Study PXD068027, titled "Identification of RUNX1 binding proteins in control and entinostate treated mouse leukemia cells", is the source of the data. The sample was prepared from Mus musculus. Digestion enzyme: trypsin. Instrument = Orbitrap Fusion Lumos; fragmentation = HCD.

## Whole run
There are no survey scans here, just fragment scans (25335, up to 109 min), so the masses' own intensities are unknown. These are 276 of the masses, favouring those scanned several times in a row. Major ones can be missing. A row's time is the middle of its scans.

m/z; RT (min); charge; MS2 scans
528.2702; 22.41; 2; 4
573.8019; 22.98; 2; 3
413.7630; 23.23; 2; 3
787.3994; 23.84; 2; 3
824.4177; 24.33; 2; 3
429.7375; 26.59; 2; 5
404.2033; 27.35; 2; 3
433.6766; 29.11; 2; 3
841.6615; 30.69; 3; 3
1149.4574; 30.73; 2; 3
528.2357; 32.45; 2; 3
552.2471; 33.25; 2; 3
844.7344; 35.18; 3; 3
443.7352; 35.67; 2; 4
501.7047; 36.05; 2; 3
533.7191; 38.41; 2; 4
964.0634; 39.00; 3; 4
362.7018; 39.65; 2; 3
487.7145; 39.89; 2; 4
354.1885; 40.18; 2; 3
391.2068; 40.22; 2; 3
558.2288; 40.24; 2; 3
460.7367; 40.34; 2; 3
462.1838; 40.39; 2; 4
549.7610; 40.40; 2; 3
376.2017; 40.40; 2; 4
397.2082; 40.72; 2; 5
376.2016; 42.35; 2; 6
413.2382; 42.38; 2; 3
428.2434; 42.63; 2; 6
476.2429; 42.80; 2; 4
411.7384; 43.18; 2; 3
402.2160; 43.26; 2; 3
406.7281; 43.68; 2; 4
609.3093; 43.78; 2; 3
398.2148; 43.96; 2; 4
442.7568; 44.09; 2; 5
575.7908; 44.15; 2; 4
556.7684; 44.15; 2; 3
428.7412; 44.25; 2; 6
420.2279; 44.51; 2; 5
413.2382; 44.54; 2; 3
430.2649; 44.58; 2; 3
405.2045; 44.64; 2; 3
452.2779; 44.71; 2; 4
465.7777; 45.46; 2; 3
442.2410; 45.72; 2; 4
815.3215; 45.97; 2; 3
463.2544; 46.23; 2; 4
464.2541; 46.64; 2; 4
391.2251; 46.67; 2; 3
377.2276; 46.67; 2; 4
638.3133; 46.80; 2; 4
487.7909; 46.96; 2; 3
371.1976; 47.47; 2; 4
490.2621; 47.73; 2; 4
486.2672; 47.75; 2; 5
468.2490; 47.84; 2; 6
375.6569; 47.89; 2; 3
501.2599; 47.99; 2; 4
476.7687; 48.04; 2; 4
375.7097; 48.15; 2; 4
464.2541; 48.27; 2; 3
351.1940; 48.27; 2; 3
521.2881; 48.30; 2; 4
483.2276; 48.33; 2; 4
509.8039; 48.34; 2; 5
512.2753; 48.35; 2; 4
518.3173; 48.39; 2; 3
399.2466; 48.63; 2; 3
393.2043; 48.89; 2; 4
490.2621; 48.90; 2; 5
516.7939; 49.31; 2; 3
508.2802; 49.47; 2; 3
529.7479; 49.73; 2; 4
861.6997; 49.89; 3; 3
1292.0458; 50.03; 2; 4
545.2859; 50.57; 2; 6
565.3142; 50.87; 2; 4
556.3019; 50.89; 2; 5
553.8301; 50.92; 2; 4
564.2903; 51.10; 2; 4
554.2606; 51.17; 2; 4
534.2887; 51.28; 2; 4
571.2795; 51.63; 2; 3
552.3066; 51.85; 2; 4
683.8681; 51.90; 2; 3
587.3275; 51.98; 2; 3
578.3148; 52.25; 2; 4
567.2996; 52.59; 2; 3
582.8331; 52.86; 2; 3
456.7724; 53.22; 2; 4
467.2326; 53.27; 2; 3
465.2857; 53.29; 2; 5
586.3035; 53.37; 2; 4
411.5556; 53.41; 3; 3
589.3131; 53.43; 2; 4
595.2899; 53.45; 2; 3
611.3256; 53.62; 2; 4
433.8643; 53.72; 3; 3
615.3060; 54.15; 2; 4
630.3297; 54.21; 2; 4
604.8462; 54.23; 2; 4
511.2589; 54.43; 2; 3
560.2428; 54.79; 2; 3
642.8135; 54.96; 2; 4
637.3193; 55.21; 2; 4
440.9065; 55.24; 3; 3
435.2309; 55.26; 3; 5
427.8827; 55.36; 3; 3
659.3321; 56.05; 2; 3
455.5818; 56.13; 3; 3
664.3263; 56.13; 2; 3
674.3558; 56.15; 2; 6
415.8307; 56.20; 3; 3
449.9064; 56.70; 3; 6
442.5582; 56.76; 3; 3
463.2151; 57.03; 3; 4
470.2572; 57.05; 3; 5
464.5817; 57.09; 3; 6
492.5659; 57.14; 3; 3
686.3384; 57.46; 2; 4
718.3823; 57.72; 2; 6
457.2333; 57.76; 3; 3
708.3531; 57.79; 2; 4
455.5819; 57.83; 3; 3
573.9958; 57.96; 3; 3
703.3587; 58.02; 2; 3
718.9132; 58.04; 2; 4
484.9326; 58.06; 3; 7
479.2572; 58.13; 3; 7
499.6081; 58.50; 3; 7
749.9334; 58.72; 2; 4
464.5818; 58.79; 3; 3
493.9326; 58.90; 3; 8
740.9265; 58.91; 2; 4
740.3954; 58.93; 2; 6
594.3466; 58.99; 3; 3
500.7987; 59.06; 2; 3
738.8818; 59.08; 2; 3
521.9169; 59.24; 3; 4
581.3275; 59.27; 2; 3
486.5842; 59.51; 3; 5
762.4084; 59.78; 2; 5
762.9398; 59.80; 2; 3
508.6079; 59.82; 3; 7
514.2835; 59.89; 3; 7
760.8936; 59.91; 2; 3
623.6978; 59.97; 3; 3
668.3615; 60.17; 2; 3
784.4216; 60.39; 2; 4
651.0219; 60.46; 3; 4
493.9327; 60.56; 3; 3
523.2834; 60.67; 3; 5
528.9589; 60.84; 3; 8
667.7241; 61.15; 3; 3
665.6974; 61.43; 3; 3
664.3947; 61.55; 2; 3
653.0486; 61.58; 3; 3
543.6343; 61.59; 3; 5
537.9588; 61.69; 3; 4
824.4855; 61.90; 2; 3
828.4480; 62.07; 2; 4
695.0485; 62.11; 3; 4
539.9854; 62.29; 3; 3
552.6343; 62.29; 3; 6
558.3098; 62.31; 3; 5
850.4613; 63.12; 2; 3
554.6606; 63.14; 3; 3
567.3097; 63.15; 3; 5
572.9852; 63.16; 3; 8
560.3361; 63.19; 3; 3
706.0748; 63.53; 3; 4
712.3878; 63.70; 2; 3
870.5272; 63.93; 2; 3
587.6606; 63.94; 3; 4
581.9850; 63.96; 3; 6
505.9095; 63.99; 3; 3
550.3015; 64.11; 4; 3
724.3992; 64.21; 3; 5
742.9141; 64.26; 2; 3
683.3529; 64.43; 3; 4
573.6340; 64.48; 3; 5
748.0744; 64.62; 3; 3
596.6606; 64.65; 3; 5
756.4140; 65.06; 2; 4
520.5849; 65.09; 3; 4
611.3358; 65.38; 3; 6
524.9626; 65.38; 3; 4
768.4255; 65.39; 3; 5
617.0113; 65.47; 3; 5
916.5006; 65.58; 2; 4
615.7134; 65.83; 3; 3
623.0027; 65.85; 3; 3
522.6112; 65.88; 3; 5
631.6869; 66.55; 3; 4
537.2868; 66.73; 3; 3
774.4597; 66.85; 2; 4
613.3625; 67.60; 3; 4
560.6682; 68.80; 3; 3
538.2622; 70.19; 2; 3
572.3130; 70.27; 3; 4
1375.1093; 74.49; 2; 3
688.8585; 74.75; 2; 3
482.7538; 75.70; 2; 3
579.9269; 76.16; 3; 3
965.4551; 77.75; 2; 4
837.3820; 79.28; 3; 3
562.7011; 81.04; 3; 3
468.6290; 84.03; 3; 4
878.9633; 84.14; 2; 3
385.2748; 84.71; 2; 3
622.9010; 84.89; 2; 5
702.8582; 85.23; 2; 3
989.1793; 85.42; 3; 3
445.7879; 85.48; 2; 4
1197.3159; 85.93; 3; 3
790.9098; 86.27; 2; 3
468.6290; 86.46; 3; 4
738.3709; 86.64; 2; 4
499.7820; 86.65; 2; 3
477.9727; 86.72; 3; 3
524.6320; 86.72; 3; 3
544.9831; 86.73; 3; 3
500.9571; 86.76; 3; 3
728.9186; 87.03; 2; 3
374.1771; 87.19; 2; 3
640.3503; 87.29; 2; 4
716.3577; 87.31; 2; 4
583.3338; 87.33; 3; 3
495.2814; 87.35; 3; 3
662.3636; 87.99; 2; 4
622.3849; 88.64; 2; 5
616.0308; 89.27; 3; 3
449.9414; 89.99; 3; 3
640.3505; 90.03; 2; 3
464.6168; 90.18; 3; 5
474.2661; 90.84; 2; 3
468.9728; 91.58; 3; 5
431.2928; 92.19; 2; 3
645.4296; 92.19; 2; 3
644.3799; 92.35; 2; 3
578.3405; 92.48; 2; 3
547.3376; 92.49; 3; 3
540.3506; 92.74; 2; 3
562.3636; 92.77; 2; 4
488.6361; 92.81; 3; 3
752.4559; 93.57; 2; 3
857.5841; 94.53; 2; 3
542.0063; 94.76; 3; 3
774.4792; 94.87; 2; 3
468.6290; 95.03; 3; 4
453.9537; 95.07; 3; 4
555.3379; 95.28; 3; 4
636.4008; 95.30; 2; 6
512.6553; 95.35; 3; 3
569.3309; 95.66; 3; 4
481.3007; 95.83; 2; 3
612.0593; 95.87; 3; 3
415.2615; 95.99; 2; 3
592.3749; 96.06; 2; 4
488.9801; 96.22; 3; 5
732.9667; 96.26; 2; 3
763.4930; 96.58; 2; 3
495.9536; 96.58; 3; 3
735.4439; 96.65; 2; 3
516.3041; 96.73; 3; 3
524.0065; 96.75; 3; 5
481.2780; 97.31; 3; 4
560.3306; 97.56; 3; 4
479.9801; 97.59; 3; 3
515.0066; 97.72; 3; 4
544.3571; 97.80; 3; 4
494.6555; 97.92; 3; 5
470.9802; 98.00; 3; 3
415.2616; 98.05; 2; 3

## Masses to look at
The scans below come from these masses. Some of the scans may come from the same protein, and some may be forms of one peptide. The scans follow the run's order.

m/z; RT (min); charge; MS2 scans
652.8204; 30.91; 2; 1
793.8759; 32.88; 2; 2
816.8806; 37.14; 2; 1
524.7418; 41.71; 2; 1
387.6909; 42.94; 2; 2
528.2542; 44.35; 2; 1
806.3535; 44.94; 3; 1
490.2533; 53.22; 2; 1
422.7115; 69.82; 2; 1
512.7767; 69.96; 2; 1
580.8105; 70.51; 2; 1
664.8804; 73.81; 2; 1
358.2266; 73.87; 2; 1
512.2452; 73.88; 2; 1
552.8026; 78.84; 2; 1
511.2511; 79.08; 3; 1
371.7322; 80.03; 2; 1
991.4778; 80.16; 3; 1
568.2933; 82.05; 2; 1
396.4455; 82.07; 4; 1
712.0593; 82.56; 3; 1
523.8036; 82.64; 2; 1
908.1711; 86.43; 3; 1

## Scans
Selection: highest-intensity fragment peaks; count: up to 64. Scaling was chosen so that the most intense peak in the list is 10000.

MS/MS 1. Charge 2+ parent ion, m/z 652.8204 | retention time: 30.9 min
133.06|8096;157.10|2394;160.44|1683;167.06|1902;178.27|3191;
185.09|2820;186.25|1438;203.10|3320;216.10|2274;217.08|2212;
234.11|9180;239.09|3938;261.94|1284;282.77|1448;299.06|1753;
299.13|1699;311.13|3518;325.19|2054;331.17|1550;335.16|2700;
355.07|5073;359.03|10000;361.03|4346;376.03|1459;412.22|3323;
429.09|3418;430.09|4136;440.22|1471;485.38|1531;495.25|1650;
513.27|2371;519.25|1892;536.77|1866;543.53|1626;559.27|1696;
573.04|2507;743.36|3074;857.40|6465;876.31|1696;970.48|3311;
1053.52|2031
Assignment: SPQVTTENITTN
How sure: very strong, 99%
Other possibilities: none close
Source protein: Proliferation marker protein Ki-67 (Mki67, E9PVX6)
Identified fragments:
m/z 133.06: y1
m/z 157.10: a2
m/z 185.09: b2
m/z 203.10: int TT
m/z 216.10: y2-H2O
m/z 217.08: y2-NH3
m/z 234.11: y2
m/z 325.19: int PQV
m/z 335.16: y3
m/z 412.22: b4
m/z 495.25: b5-H2O
m/z 513.27: b5
m/z 743.36: b7
m/z 857.40: b8
m/z 970.48: b9
m/z 1053.52: b10-H2O

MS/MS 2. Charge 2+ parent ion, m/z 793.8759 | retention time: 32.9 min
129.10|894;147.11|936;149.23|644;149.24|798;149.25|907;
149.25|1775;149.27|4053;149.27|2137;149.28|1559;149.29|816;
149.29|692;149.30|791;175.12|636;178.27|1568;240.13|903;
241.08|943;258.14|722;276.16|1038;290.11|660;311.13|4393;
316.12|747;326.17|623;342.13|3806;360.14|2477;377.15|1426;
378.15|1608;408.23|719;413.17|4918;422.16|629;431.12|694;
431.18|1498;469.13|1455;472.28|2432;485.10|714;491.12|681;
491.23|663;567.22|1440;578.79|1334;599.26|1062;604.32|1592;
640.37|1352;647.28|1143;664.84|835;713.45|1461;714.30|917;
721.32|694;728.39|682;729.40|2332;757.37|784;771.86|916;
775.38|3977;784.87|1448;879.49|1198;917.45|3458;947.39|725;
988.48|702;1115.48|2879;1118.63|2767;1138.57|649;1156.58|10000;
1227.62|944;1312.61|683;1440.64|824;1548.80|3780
Assignment: S[Phospho]ETAPAAPAAPAPVEK
How sure: weak, 50%
Other possibilities: none close
Source protein: Histone H1.3 (H1-3, P43277), if the peptide is right
Identified fragments:
m/z 129.10: y1-H2O
m/z 147.11: y1
m/z 258.14: y2-H2O
m/z 276.16: y2
m/z 469.13: b4
m/z 472.28: y4
m/z 640.37: y6
m/z 784.87: precursor-H2O++
m/z 879.49: y9
m/z 947.39: b10
m/z 1115.48: b12
m/z 1118.63: y12
m/z 1440.64: b15

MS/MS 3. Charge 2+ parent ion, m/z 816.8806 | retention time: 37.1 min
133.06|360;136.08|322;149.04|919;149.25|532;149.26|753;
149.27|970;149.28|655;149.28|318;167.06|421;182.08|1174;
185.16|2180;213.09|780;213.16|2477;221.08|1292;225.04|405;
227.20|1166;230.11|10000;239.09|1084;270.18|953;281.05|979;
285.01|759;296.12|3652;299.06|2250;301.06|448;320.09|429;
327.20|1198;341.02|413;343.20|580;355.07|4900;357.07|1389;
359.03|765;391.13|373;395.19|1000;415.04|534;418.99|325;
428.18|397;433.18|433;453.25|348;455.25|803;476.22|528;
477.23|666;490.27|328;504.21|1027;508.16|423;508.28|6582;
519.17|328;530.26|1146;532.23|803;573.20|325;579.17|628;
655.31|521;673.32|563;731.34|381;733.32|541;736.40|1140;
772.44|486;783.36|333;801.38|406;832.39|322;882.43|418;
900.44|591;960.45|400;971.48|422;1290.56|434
Assignment: ESTGAQVQVAGDM[Oxidation]LPN
How sure: strong, 90%
Other possibilities: none close
Source protein: Poly(rC)-binding protein 1 (Pcbp1, P60335) (or a close relative)
Identified fragments:
m/z 133.06: y1
m/z 213.09: y2-NH3
m/z 230.11: y2
m/z 320.09: int GDM[Oxidation]
m/z 327.20: int VQV
m/z 343.20: y3
m/z 391.13: int AGDM[Oxidation]
m/z 428.18: b5-H2O
m/z 433.18: int GDM[Oxidation]L
m/z 655.31: b7-H2O
m/z 673.32: b7
m/z 733.32: y7
m/z 783.36: b8-H2O
m/z 801.38: b8
m/z 832.39: y8
m/z 882.43: b9-H2O
m/z 900.44: b9
m/z 960.45: y9
m/z 971.48: b10
m/z 1290.56: b13

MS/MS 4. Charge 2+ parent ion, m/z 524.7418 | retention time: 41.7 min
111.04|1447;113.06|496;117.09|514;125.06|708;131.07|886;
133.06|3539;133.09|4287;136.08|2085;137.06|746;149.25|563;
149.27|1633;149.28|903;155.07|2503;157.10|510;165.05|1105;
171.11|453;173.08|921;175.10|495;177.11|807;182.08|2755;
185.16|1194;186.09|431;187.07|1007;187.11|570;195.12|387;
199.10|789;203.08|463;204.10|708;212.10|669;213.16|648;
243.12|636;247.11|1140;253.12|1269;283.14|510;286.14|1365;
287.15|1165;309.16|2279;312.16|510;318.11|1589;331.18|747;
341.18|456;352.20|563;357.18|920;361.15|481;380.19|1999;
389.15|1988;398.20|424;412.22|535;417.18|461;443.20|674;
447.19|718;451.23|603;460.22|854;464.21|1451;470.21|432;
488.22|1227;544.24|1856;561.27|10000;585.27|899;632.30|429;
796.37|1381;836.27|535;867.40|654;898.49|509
Assignment: VGEMAPPNAY
How sure: very strong, 99%
Other possibilities: none close
Source protein: Dolichyl-diphosphooligosaccharide--protein glycosyltransferase 48 kDa subunit (Ddost, O54734)
Identified fragments:
m/z 136.08: imm. Y
m/z 157.10: b2
m/z 182.08: y1
m/z 253.12: y2
m/z 283.14: int PNA
m/z 286.14: b3
m/z 309.16: int PPN
m/z 318.11: int GEM
m/z 380.19: int APPN
m/z 389.15: int GEMA
m/z 417.18: b4
m/z 447.19: y4-NH3
m/z 460.22: a5
m/z 464.21: y4
m/z 470.21: b5-H2O
m/z 488.22: b5
m/z 544.24: y5-NH3
m/z 561.27: y5
m/z 585.27: b6
m/z 632.30: y6
m/z 796.37: b8
m/z 867.40: b9

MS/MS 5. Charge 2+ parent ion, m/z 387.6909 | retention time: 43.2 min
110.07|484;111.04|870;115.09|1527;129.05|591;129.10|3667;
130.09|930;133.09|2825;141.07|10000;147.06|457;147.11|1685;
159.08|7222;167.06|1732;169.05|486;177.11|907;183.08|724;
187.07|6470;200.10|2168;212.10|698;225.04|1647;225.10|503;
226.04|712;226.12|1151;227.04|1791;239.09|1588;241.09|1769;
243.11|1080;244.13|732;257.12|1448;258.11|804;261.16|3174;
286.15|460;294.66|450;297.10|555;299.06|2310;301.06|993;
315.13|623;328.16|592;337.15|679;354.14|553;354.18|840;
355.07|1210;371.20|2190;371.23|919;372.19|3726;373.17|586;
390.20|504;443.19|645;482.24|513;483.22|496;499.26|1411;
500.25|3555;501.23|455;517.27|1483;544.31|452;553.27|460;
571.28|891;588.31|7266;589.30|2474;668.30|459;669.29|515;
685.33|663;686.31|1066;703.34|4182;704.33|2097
Assignment: ADAQQNK
How sure: strong, 95%
Other possibilities: none close
Source protein: Immunoglobulin G-binding protein A (spa, P38507, Staphylococcus aureus), a common contaminant
Identified fragments:
m/z 129.10: y1-H2O
m/z 130.09: y1-NH3
m/z 147.11: y1
m/z 159.08: a2
m/z 187.07: b2
m/z 200.10: int AQ
m/z 243.11: int QN
m/z 244.13: y2-NH3
m/z 257.12: int QQ
m/z 258.11: b3
m/z 261.16: y2
m/z 286.15: y5-NH3++
m/z 294.66: y5++
m/z 315.13: int DAQ
m/z 328.16: int AQQ
m/z 371.20: y3-H2O
m/z 372.19: y3-NH3
m/z 443.19: int DAQQ
m/z 499.26: y4-H2O
m/z 500.25: y4-NH3
m/z 517.27: y4
m/z 571.28: y5-NH3
m/z 588.31: y5
m/z 685.33: y6-H2O
m/z 686.31: y6-NH3
m/z 703.34: y6

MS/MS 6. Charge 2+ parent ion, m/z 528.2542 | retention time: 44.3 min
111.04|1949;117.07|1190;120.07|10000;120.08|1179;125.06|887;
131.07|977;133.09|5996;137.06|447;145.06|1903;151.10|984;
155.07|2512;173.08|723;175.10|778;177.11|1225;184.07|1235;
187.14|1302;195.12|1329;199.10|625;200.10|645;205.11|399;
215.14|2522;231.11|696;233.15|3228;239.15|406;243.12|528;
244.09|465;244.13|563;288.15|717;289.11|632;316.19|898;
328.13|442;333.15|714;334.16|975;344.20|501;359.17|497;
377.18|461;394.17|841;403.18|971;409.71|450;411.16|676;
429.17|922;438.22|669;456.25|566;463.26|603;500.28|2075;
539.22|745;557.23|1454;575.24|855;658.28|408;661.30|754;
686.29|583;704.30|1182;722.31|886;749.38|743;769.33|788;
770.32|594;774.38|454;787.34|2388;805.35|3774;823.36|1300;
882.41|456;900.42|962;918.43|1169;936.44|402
Assignment: GSGSGTQFTLT
How sure: very strong, 99%
Other possibilities: none close
Identified fragments:
m/z 117.07: a2
m/z 120.07: y1
m/z 120.08: imm. F
m/z 145.06: b2
m/z 184.07: b3-H2O
m/z 215.14: y2-H2O
m/z 233.15: y2
m/z 289.11: b4
m/z 316.19: y3-H2O
m/z 328.13: b5-H2O
m/z 359.17: int TQF-H2O
m/z 377.18: int TQF
m/z 429.17: b6-H2O
m/z 463.26: y4-H2O
m/z 557.23: b7-H2O
m/z 575.24: b7
m/z 704.30: b8-H2O
m/z 722.31: b8
m/z 749.38: y7-H2O
m/z 805.35: b9-H2O
m/z 823.36: b9
m/z 918.43: b10-H2O
m/z 936.44: b10

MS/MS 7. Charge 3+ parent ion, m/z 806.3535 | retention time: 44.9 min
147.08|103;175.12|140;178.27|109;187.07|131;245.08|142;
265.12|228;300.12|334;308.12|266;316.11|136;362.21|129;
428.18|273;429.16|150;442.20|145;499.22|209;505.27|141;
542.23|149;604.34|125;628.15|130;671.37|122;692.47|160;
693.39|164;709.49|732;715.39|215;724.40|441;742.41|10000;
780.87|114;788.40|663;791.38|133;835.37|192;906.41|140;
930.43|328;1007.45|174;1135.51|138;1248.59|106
Assignment: [Acetyl]-AADEEPDSPSGALQTAAEEEETK
How sure: very weak, 35%
Other possibilities: none close
Source protein: Probable ATP-dependent RNA helicase DDX47 (Ddx47, Q9CWX9), if the peptide is right
Identified fragments:
m/z 300.12: b3
m/z 429.16: b4
m/z 780.87: y15++
m/z 835.37: y7
m/z 906.41: y8
m/z 930.43: y18++
m/z 1007.45: y9
m/z 1135.51: y10
m/z 1248.59: y11

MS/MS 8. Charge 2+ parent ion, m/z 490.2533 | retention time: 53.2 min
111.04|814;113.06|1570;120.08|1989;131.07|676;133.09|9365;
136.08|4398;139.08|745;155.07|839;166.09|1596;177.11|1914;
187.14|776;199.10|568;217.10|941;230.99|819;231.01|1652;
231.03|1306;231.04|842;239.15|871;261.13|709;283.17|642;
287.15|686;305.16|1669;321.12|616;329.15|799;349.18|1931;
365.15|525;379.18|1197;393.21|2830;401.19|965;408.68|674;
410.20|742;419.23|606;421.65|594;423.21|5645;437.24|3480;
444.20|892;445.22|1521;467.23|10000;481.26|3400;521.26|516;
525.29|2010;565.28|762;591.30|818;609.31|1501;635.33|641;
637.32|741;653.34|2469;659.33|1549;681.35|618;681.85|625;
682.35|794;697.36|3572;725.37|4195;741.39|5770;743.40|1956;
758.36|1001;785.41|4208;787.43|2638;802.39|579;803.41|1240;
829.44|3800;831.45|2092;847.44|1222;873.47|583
Assignment: not identified

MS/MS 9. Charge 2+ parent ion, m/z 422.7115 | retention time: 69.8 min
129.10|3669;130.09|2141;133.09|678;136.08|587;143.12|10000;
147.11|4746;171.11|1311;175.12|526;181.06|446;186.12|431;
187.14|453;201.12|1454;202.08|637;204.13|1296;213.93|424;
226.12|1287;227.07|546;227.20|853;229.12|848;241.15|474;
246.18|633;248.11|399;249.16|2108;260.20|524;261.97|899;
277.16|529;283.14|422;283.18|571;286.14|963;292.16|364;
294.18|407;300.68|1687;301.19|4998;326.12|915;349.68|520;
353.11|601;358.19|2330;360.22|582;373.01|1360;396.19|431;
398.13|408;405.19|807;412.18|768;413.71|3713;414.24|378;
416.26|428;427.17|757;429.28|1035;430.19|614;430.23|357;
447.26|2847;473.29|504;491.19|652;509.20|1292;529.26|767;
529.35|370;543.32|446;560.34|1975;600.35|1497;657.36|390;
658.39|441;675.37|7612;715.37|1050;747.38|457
Assignment: EDGNKPGK
How sure: very strong, 99%
Other possibilities: none close
Source protein: Immunoglobulin G-binding protein A (spa, P38507, Staphylococcus aureus), a common contaminant
Identified fragments:
m/z 129.10: y1-H2O
m/z 130.09: y1-NH3
m/z 147.11: y1
m/z 186.12: y2-H2O
m/z 204.13: y2
m/z 227.07: b2-H2O
m/z 283.18: y3-H2O
m/z 292.16: y6-NH3++
m/z 300.68: y6++
m/z 301.19: y3
m/z 349.68: y7-NH3++
m/z 358.19: y7++
m/z 398.13: b4-H2O
m/z 413.71: precursor-H2O++
m/z 429.28: y4
m/z 543.32: y5
m/z 600.35: y6
m/z 715.37: y7

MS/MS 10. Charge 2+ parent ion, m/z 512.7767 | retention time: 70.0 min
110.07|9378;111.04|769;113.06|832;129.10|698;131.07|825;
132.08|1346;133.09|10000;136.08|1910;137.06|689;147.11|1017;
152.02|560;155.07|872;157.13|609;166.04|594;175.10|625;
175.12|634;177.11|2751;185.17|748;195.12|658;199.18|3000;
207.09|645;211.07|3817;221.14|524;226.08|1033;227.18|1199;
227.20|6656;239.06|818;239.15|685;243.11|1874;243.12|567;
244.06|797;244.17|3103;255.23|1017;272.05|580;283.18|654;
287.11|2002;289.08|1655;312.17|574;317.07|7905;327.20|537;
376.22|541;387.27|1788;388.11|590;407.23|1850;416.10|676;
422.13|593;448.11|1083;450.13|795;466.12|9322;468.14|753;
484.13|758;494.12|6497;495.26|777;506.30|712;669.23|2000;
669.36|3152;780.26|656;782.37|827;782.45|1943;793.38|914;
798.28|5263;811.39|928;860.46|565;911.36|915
Assignment: NQIYVYPK
How sure: strong, 90%
Other possibilities: none close
Source protein: Dedicator of cytokinesis protein 10 (Dock10, Q8BZN6)
Identified fragments:
m/z 129.10: y1-H2O
m/z 136.08: imm. Y
m/z 147.11: y1
m/z 226.08: b2-NH3
m/z 243.11: b2
m/z 244.17: y2
m/z 407.23: y3
m/z 506.30: y4
m/z 669.36: y5
m/z 782.45: y6

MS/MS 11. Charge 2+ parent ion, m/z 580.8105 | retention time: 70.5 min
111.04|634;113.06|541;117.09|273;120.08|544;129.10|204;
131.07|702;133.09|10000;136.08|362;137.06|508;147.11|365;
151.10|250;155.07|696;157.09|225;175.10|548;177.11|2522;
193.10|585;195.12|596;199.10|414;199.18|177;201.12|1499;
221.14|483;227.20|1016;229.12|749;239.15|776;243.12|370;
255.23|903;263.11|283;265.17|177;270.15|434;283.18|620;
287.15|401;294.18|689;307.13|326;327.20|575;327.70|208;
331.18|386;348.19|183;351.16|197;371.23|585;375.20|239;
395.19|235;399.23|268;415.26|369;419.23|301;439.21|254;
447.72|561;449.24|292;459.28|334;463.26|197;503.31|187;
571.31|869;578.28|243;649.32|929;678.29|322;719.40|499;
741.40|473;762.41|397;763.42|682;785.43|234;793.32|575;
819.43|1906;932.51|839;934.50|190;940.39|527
Assignment: DIIGLAETGSGK
How sure: very strong, 99%
Other possibilities: none close
Source protein: Probable ATP-dependent RNA helicase DDX47 (Ddx47, Q9CWX9)
Identified fragments:
m/z 129.10: y1-H2O
m/z 147.11: y1
m/z 201.12: a2
m/z 229.12: b2
m/z 348.19: y4
m/z 371.23: a4
m/z 399.23: b4
m/z 449.24: y5
m/z 578.28: y6
m/z 649.32: y7
m/z 762.41: y8
m/z 819.43: y9
m/z 932.51: y10

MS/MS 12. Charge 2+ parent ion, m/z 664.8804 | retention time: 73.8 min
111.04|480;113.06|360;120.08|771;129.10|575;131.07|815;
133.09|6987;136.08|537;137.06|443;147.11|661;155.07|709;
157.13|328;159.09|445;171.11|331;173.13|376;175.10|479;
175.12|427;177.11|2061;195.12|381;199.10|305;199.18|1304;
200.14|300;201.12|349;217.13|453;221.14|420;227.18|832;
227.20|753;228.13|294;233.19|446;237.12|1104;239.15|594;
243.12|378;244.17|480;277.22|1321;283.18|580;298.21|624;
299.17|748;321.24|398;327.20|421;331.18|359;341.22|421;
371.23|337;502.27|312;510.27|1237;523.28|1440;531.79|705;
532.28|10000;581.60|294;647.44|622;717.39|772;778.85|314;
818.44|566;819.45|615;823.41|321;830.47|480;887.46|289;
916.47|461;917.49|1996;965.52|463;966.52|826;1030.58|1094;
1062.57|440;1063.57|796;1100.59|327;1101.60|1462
Assignment: VAQLSLTEAQLR
How sure: strong, 85%
Other possibilities: none close
Source protein: Fermitin family homolog 3 (Fermt3, Q8K1B8)
Identified fragments:
m/z 171.11: b2
m/z 175.12: y1
m/z 299.17: b3
m/z 717.39: y6
m/z 830.47: y7
m/z 917.49: y8
m/z 1030.58: y9

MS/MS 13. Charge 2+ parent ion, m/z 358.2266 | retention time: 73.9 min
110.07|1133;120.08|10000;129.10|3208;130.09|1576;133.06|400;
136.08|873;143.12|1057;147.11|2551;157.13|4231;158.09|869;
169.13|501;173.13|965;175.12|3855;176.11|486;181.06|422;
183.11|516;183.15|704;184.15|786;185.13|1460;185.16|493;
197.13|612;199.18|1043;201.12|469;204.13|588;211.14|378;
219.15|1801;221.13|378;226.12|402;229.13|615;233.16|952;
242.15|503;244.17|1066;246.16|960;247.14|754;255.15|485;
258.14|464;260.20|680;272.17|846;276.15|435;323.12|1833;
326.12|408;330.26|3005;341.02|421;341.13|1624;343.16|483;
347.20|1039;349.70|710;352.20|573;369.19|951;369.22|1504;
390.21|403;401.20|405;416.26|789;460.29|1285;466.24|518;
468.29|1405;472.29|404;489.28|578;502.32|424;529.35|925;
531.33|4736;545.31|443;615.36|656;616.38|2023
Assignment: ALALTAR
How sure: very strong, 98%
Other possibilities: none close
Source protein: DNA primase large subunit (Prim2, P33610)
Identified fragments:
m/z 157.13: a2
m/z 158.09: y1-NH3
m/z 175.12: y1
m/z 185.13: b2
m/z 229.13: y2-NH3
m/z 246.16: y2
m/z 347.20: y3
m/z 460.29: y4
m/z 531.33: y5

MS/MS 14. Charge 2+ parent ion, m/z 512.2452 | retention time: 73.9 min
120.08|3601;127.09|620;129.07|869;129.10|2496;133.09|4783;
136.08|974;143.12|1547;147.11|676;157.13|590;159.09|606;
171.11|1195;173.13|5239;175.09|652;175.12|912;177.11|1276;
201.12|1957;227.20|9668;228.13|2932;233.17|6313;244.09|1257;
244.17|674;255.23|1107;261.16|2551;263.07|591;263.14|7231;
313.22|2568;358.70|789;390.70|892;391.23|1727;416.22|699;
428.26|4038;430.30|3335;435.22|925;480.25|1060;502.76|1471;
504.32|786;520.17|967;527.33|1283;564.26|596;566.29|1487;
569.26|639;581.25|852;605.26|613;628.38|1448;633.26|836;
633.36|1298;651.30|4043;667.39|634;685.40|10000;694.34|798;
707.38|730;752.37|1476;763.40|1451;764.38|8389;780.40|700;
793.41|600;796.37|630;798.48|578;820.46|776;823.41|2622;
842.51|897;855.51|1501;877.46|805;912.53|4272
Assignment: AGDM[Oxidation]ELKPF
How sure: very strong, 99%
Other possibilities: none close
Source protein: DNA topoisomerase 2-alpha (Top2a, Q01320)
Identified fragments:
m/z 120.08: imm. F
m/z 129.07: b2
m/z 244.09: b3
m/z 263.14: y2
m/z 358.70: y6-CH4SO++
m/z 390.70: y6++
m/z 391.23: y3
m/z 480.25: precursor-CH4SO++
m/z 504.32: y4
m/z 520.17: b5
m/z 569.26: b6-CH4SO
m/z 605.26: a6
m/z 633.26: b6
m/z 633.36: y5
m/z 780.40: y6

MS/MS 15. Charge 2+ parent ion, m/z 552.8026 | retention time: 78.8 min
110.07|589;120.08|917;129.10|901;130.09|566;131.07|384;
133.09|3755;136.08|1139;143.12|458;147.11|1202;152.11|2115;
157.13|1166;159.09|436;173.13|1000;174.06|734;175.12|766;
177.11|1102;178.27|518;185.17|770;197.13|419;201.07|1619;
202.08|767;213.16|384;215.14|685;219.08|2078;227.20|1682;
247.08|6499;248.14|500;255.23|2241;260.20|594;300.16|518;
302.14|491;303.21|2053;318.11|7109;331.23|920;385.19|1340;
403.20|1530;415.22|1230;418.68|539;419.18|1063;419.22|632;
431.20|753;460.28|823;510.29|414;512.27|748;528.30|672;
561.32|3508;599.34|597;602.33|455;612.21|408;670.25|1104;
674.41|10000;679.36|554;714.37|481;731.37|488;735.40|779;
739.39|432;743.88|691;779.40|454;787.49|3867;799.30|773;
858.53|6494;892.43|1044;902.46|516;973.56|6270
Assignment: MDAILTEAIK
How sure: very strong, 99%
Other possibilities: none close
Source protein: Heterochromatin protein 1-binding protein 3 (Hp1bp3, Q3TEA8)
Identified fragments:
m/z 129.10: y1-H2O
m/z 130.09: y1-NH3
m/z 147.11: y1
m/z 197.13: int LT-H2O
m/z 215.14: int LT
m/z 219.08: a2
m/z 247.08: b2
m/z 260.20: y2
m/z 300.16: int DAI
m/z 302.14: int TEA
m/z 318.11: b3
m/z 331.23: y3
m/z 403.20: a4
m/z 415.22: int LTEA
m/z 431.20: b4
m/z 460.28: y4
m/z 561.32: y5
m/z 674.41: y6
m/z 787.49: y7
m/z 858.53: y8
m/z 973.56: y9

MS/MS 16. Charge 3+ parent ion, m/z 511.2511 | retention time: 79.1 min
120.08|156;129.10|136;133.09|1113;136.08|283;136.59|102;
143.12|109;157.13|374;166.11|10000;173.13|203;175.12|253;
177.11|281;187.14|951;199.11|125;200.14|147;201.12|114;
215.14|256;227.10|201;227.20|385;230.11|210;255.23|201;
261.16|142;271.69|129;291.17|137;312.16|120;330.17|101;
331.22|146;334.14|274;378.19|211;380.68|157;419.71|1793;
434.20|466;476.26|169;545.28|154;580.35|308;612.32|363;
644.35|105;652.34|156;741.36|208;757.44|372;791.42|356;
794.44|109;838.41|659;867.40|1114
Assignment: TLYSTVPEEAEHR
How sure: strong, 90%
Other possibilities: none close
Source protein: Dedicator of cytokinesis protein 10 (Dock10, Q8BZN6)
Identified fragments:
m/z 136.08: imm. Y
m/z 175.12: y1
m/z 187.14: a2
m/z 215.14: b2
m/z 434.20: y7++
m/z 867.40: y7

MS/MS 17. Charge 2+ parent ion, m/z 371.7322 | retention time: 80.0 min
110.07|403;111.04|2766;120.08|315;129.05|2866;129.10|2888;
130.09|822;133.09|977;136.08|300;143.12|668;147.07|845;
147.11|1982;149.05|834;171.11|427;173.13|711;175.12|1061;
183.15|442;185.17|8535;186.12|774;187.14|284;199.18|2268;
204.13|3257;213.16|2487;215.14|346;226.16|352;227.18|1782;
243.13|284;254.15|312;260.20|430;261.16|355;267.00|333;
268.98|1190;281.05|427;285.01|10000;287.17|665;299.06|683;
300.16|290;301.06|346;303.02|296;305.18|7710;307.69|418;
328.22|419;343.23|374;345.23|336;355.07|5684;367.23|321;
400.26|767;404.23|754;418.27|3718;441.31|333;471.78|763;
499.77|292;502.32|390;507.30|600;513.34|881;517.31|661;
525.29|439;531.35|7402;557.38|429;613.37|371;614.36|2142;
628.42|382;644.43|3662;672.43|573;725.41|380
Assignment: KPIASAR
How sure: strong, 90%
Other possibilities: none close
Source protein: Heterochromatin protein 1-binding protein 3 (Hp1bp3, Q3TEA8)
Identified fragments:
m/z 175.12: y1
m/z 226.16: b2
m/z 307.69: y6++
m/z 404.23: y4
m/z 517.31: y5
m/z 614.36: y6

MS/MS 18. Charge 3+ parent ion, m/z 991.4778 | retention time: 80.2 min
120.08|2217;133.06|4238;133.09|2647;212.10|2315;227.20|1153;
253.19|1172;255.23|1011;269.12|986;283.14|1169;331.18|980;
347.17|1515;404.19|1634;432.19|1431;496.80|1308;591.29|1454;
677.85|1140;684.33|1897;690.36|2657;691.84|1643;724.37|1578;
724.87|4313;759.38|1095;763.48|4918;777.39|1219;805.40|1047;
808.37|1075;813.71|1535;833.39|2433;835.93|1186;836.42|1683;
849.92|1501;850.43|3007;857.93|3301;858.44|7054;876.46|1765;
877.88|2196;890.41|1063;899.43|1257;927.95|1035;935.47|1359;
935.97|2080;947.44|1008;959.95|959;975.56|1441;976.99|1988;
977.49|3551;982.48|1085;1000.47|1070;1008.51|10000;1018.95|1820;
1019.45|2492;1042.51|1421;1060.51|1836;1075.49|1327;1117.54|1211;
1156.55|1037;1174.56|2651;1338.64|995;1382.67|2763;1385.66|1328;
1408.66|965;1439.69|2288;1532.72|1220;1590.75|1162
Assignment: SPGRAPGTPAPVQEEN[Deamidated]DSTAFMETPKQK at M+1
How sure: weak, 45%
Other possibilities: none close
Source protein: Proliferation marker protein Ki-67 (Mki67, E9PVX6), if the peptide is right
Identified fragments:
m/z 120.08: imm. F
m/z 691.84: y12++
m/z 724.37: b8
m/z 1008.51: y8
m/z 1382.67: y12
m/z 1385.66: y26-NH3++

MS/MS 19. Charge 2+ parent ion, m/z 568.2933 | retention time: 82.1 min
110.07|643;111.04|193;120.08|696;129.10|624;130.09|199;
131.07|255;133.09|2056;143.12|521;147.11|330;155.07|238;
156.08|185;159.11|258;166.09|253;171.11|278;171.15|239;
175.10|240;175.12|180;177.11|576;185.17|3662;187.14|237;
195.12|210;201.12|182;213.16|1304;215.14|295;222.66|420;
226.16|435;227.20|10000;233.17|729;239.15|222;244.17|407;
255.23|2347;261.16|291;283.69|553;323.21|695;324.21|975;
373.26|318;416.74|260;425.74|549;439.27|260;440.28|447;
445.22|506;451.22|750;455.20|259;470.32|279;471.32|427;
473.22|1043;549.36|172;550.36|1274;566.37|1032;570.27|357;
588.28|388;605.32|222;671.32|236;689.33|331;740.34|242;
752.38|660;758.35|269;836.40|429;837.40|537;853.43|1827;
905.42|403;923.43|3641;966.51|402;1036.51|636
Assignment: VLSFTHPTSF
How sure: very strong, 99%
Other possibilities: none close
Source protein: Sister chromatid cohesion protein PDS5 homolog A (Pds5a, Q6A026)
Identified fragments:
m/z 110.07: imm. H
m/z 120.08: imm. F
m/z 166.09: y1
m/z 185.17: a2
m/z 213.16: b2
m/z 451.22: y4
m/z 473.22: int SFTH
m/z 570.27: y5-H2O
m/z 588.28: y5
m/z 671.32: y6-H2O
m/z 689.33: y6
m/z 836.40: y7
m/z 905.42: y8-H2O
m/z 923.43: y8
m/z 1036.51: y9

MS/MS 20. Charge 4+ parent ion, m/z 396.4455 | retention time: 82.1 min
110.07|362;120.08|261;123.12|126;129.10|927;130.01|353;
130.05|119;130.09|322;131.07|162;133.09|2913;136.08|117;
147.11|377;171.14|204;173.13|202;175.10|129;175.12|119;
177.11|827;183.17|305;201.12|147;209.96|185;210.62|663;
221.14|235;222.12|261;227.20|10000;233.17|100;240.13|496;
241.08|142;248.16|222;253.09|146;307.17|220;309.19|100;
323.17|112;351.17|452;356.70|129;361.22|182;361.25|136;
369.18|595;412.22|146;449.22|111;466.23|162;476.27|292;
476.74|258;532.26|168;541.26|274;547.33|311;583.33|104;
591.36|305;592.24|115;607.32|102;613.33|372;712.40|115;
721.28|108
Assignment: EKEPEEEVHDLTK
How sure: very strong, 99%
Other possibilities: none close
Source protein: Fermitin family homolog 3 (Fermt3, Q8K1B8)
Identified fragments:
m/z 110.07: imm. H
m/z 129.10: y1-H2O
m/z 130.09: y1-NH3
m/z 147.11: y1
m/z 240.13: b2-H2O
m/z 248.16: y2
m/z 307.17: y5++
m/z 356.70: y6++
m/z 361.25: y3
m/z 369.18: b3-H2O
m/z 412.22: y7-H2O++
m/z 466.23: b4-H2O
m/z 476.27: y4
m/z 476.74: y8-H2O++
m/z 541.26: y9-H2O++
m/z 613.33: y5
m/z 712.40: y6

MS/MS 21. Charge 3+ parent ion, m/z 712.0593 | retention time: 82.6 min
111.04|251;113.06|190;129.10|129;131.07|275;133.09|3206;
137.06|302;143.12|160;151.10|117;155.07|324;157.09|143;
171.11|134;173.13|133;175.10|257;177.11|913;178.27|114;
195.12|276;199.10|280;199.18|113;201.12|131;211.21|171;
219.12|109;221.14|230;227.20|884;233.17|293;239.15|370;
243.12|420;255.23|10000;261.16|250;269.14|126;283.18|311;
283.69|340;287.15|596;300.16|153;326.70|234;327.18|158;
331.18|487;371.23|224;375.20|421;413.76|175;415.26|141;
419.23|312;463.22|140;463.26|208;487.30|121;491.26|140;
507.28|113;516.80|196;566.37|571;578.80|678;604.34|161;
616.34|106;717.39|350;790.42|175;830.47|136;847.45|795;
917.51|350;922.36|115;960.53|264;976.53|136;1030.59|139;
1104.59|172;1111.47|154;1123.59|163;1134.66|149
Relative to scan 12, this peptide measures about 805.41 Da heavier. Recurring here: that scan's y6, y7, y8 and y9. Moved by the same mass: that scan's b2 to 976.53 (b9 here), b3 to 1104.59 (b10 here).
Assignment: ILEAHQNVAQLSLTEAQLR
How sure: strong, 90%
Other possibilities: none close
Source protein: Fermitin family homolog 3 (Fermt3, Q8K1B8)
Identified fragments:
m/z 199.18: a2
m/z 487.30: y4
m/z 507.28: y9-NH3++
m/z 616.34: y5
m/z 717.39: y6
m/z 830.47: y7
m/z 917.51: y8
m/z 976.53: b9
m/z 1030.59: y9
m/z 1104.59: b10

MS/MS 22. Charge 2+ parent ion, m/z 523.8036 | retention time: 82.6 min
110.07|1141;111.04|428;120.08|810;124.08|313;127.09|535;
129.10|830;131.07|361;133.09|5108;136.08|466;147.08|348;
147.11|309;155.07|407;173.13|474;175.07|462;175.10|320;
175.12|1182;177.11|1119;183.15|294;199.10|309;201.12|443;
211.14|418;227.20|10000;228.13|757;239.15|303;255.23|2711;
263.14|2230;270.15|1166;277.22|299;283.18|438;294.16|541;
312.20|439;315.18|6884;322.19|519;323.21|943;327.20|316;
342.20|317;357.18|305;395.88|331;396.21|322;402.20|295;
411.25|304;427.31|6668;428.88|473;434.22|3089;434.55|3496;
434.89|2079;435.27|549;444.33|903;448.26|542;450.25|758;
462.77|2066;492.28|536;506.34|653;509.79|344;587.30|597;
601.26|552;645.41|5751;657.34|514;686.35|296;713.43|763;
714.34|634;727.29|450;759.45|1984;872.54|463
Assignment: SSLNPILFR
How sure: very strong, 99%
Other possibilities: none close
Source protein: Dolichyl-diphosphooligosaccharide--protein glycosyltransferase 48 kDa subunit (Ddost, O54734)
Identified fragments:
m/z 120.08: imm. F
m/z 147.08: a2
m/z 175.07: b2
m/z 175.12: y1
m/z 270.15: b3-H2O
m/z 322.19: y2
m/z 323.21: y5++
m/z 402.20: b4
m/z 435.27: y3
m/z 645.41: y5
m/z 759.45: y6
m/z 872.54: y7

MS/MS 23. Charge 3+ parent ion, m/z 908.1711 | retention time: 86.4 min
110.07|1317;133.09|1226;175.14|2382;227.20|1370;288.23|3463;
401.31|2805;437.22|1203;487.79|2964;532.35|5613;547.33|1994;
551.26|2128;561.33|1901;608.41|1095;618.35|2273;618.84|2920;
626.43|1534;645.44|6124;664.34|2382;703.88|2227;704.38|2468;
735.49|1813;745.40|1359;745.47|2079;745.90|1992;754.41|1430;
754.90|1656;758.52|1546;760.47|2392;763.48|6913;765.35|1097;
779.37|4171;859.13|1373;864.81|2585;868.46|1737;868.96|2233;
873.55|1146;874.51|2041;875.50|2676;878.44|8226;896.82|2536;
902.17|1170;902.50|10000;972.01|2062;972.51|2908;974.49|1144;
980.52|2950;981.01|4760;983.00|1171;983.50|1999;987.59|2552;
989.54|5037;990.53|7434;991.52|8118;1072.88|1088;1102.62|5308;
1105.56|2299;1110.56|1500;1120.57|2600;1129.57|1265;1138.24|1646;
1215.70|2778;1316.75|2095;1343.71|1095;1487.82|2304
Assignment: VAEAAIQIFRNTGHKIETDLPQIR at M+2
How sure: weak, 60%
Other possibilities: none close
Source protein: Sister chromatid cohesion protein PDS5 homolog A (Pds5a, Q6A026), if the peptide is right
Identified fragments:
m/z 110.07: imm. H
m/z 703.88: y12++
m/z 704.38: y12++ M+1
m/z 745.40: y13-H2O++
m/z 745.90: b14-H2O++
m/z 754.41: y13++
m/z 754.90: y13++ M+1
m/z 990.53: b18++

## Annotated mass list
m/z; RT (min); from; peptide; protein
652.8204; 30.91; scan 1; SPQVTTENITTN; Mki67
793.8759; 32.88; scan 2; S[Phospho]ETAPAAPAAPAPVEK (uncertain); H1-3, if the peptide is right
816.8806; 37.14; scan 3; ESTGAQVQVAGDM[Oxidation]LPN; Pcbp1 (or a close relative)
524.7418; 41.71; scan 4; VGEMAPPNAY; Ddost
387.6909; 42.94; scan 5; ADAQQNK; spa of Staphylococcus aureus, a contaminant
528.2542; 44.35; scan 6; GSGSGTQFTLT; -
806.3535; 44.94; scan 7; [Acetyl]-AADEEPDSPSGALQTAAEEEETK (only a guess); Ddx47, if the peptide is right
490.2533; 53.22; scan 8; no label; -
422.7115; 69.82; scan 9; EDGNKPGK; spa of Staphylococcus aureus, a contaminant
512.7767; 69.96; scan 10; NQIYVYPK; Dock10
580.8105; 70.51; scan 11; DIIGLAETGSGK; Ddx47
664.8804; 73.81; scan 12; VAQLSLTEAQLR; Fermt3
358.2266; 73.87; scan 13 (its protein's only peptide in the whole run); ALALTAR; Prim2 (rests on one peptide)
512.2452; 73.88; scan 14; AGDM[Oxidation]ELKPF; Top2a
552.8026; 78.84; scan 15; MDAILTEAIK; Hp1bp3
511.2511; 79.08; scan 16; TLYSTVPEEAEHR; Dock10
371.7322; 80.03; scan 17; KPIASAR; Hp1bp3
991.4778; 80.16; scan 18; SPGRAPGTPAPVQEEN[Deamidated]DSTAFMETPKQK at M+1 (only a guess); Mki67, if the peptide is right
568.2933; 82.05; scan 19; VLSFTHPTSF; Pds5a
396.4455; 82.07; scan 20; EKEPEEEVHDLTK; Fermt3
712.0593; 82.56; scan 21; ILEAHQNVAQLSLTEAQLR; Fermt3
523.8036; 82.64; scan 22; SSLNPILFR; Ddost
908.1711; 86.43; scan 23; VAEAAIQIFRNTGHKIETDLPQIR at M+2 (uncertain); Pds5a, if the peptide is right

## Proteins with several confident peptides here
- Scans 4 and 22: 2 peptides of Dolichyl-diphosphooligosaccharide--protein glycosyltransferase 48 kDa subunit (Ddost, O54734). These scans cover residues 175-183 and 301-310 of its 441 residues.
- Scans 5 and 9: 2 peptides of Immunoglobulin G-binding protein A (spa, P38507, Staphylococcus aureus), a common contaminant. These scans cover residues 93-99 and 337-344 of its 508 residues.
- Scans 10 and 16: 2 peptides of Dedicator of cytokinesis protein 10 (Dock10, Q8BZN6). These scans cover residues 91-103 and 673-680 of its 2187 residues.
- Scans 12, 20 and 21: 3 peptides of Fermitin family homolog 3 (Fermt3, Q8K1B8). These scans cover residues 154-166 and 522-540 of its 665 residues.
- Scans 15 and 17: 2 peptides of Heterochromatin protein 1-binding protein 3 (Hp1bp3, Q3TEA8). These scans cover residues 163-172 and 527-533 of its 554 residues.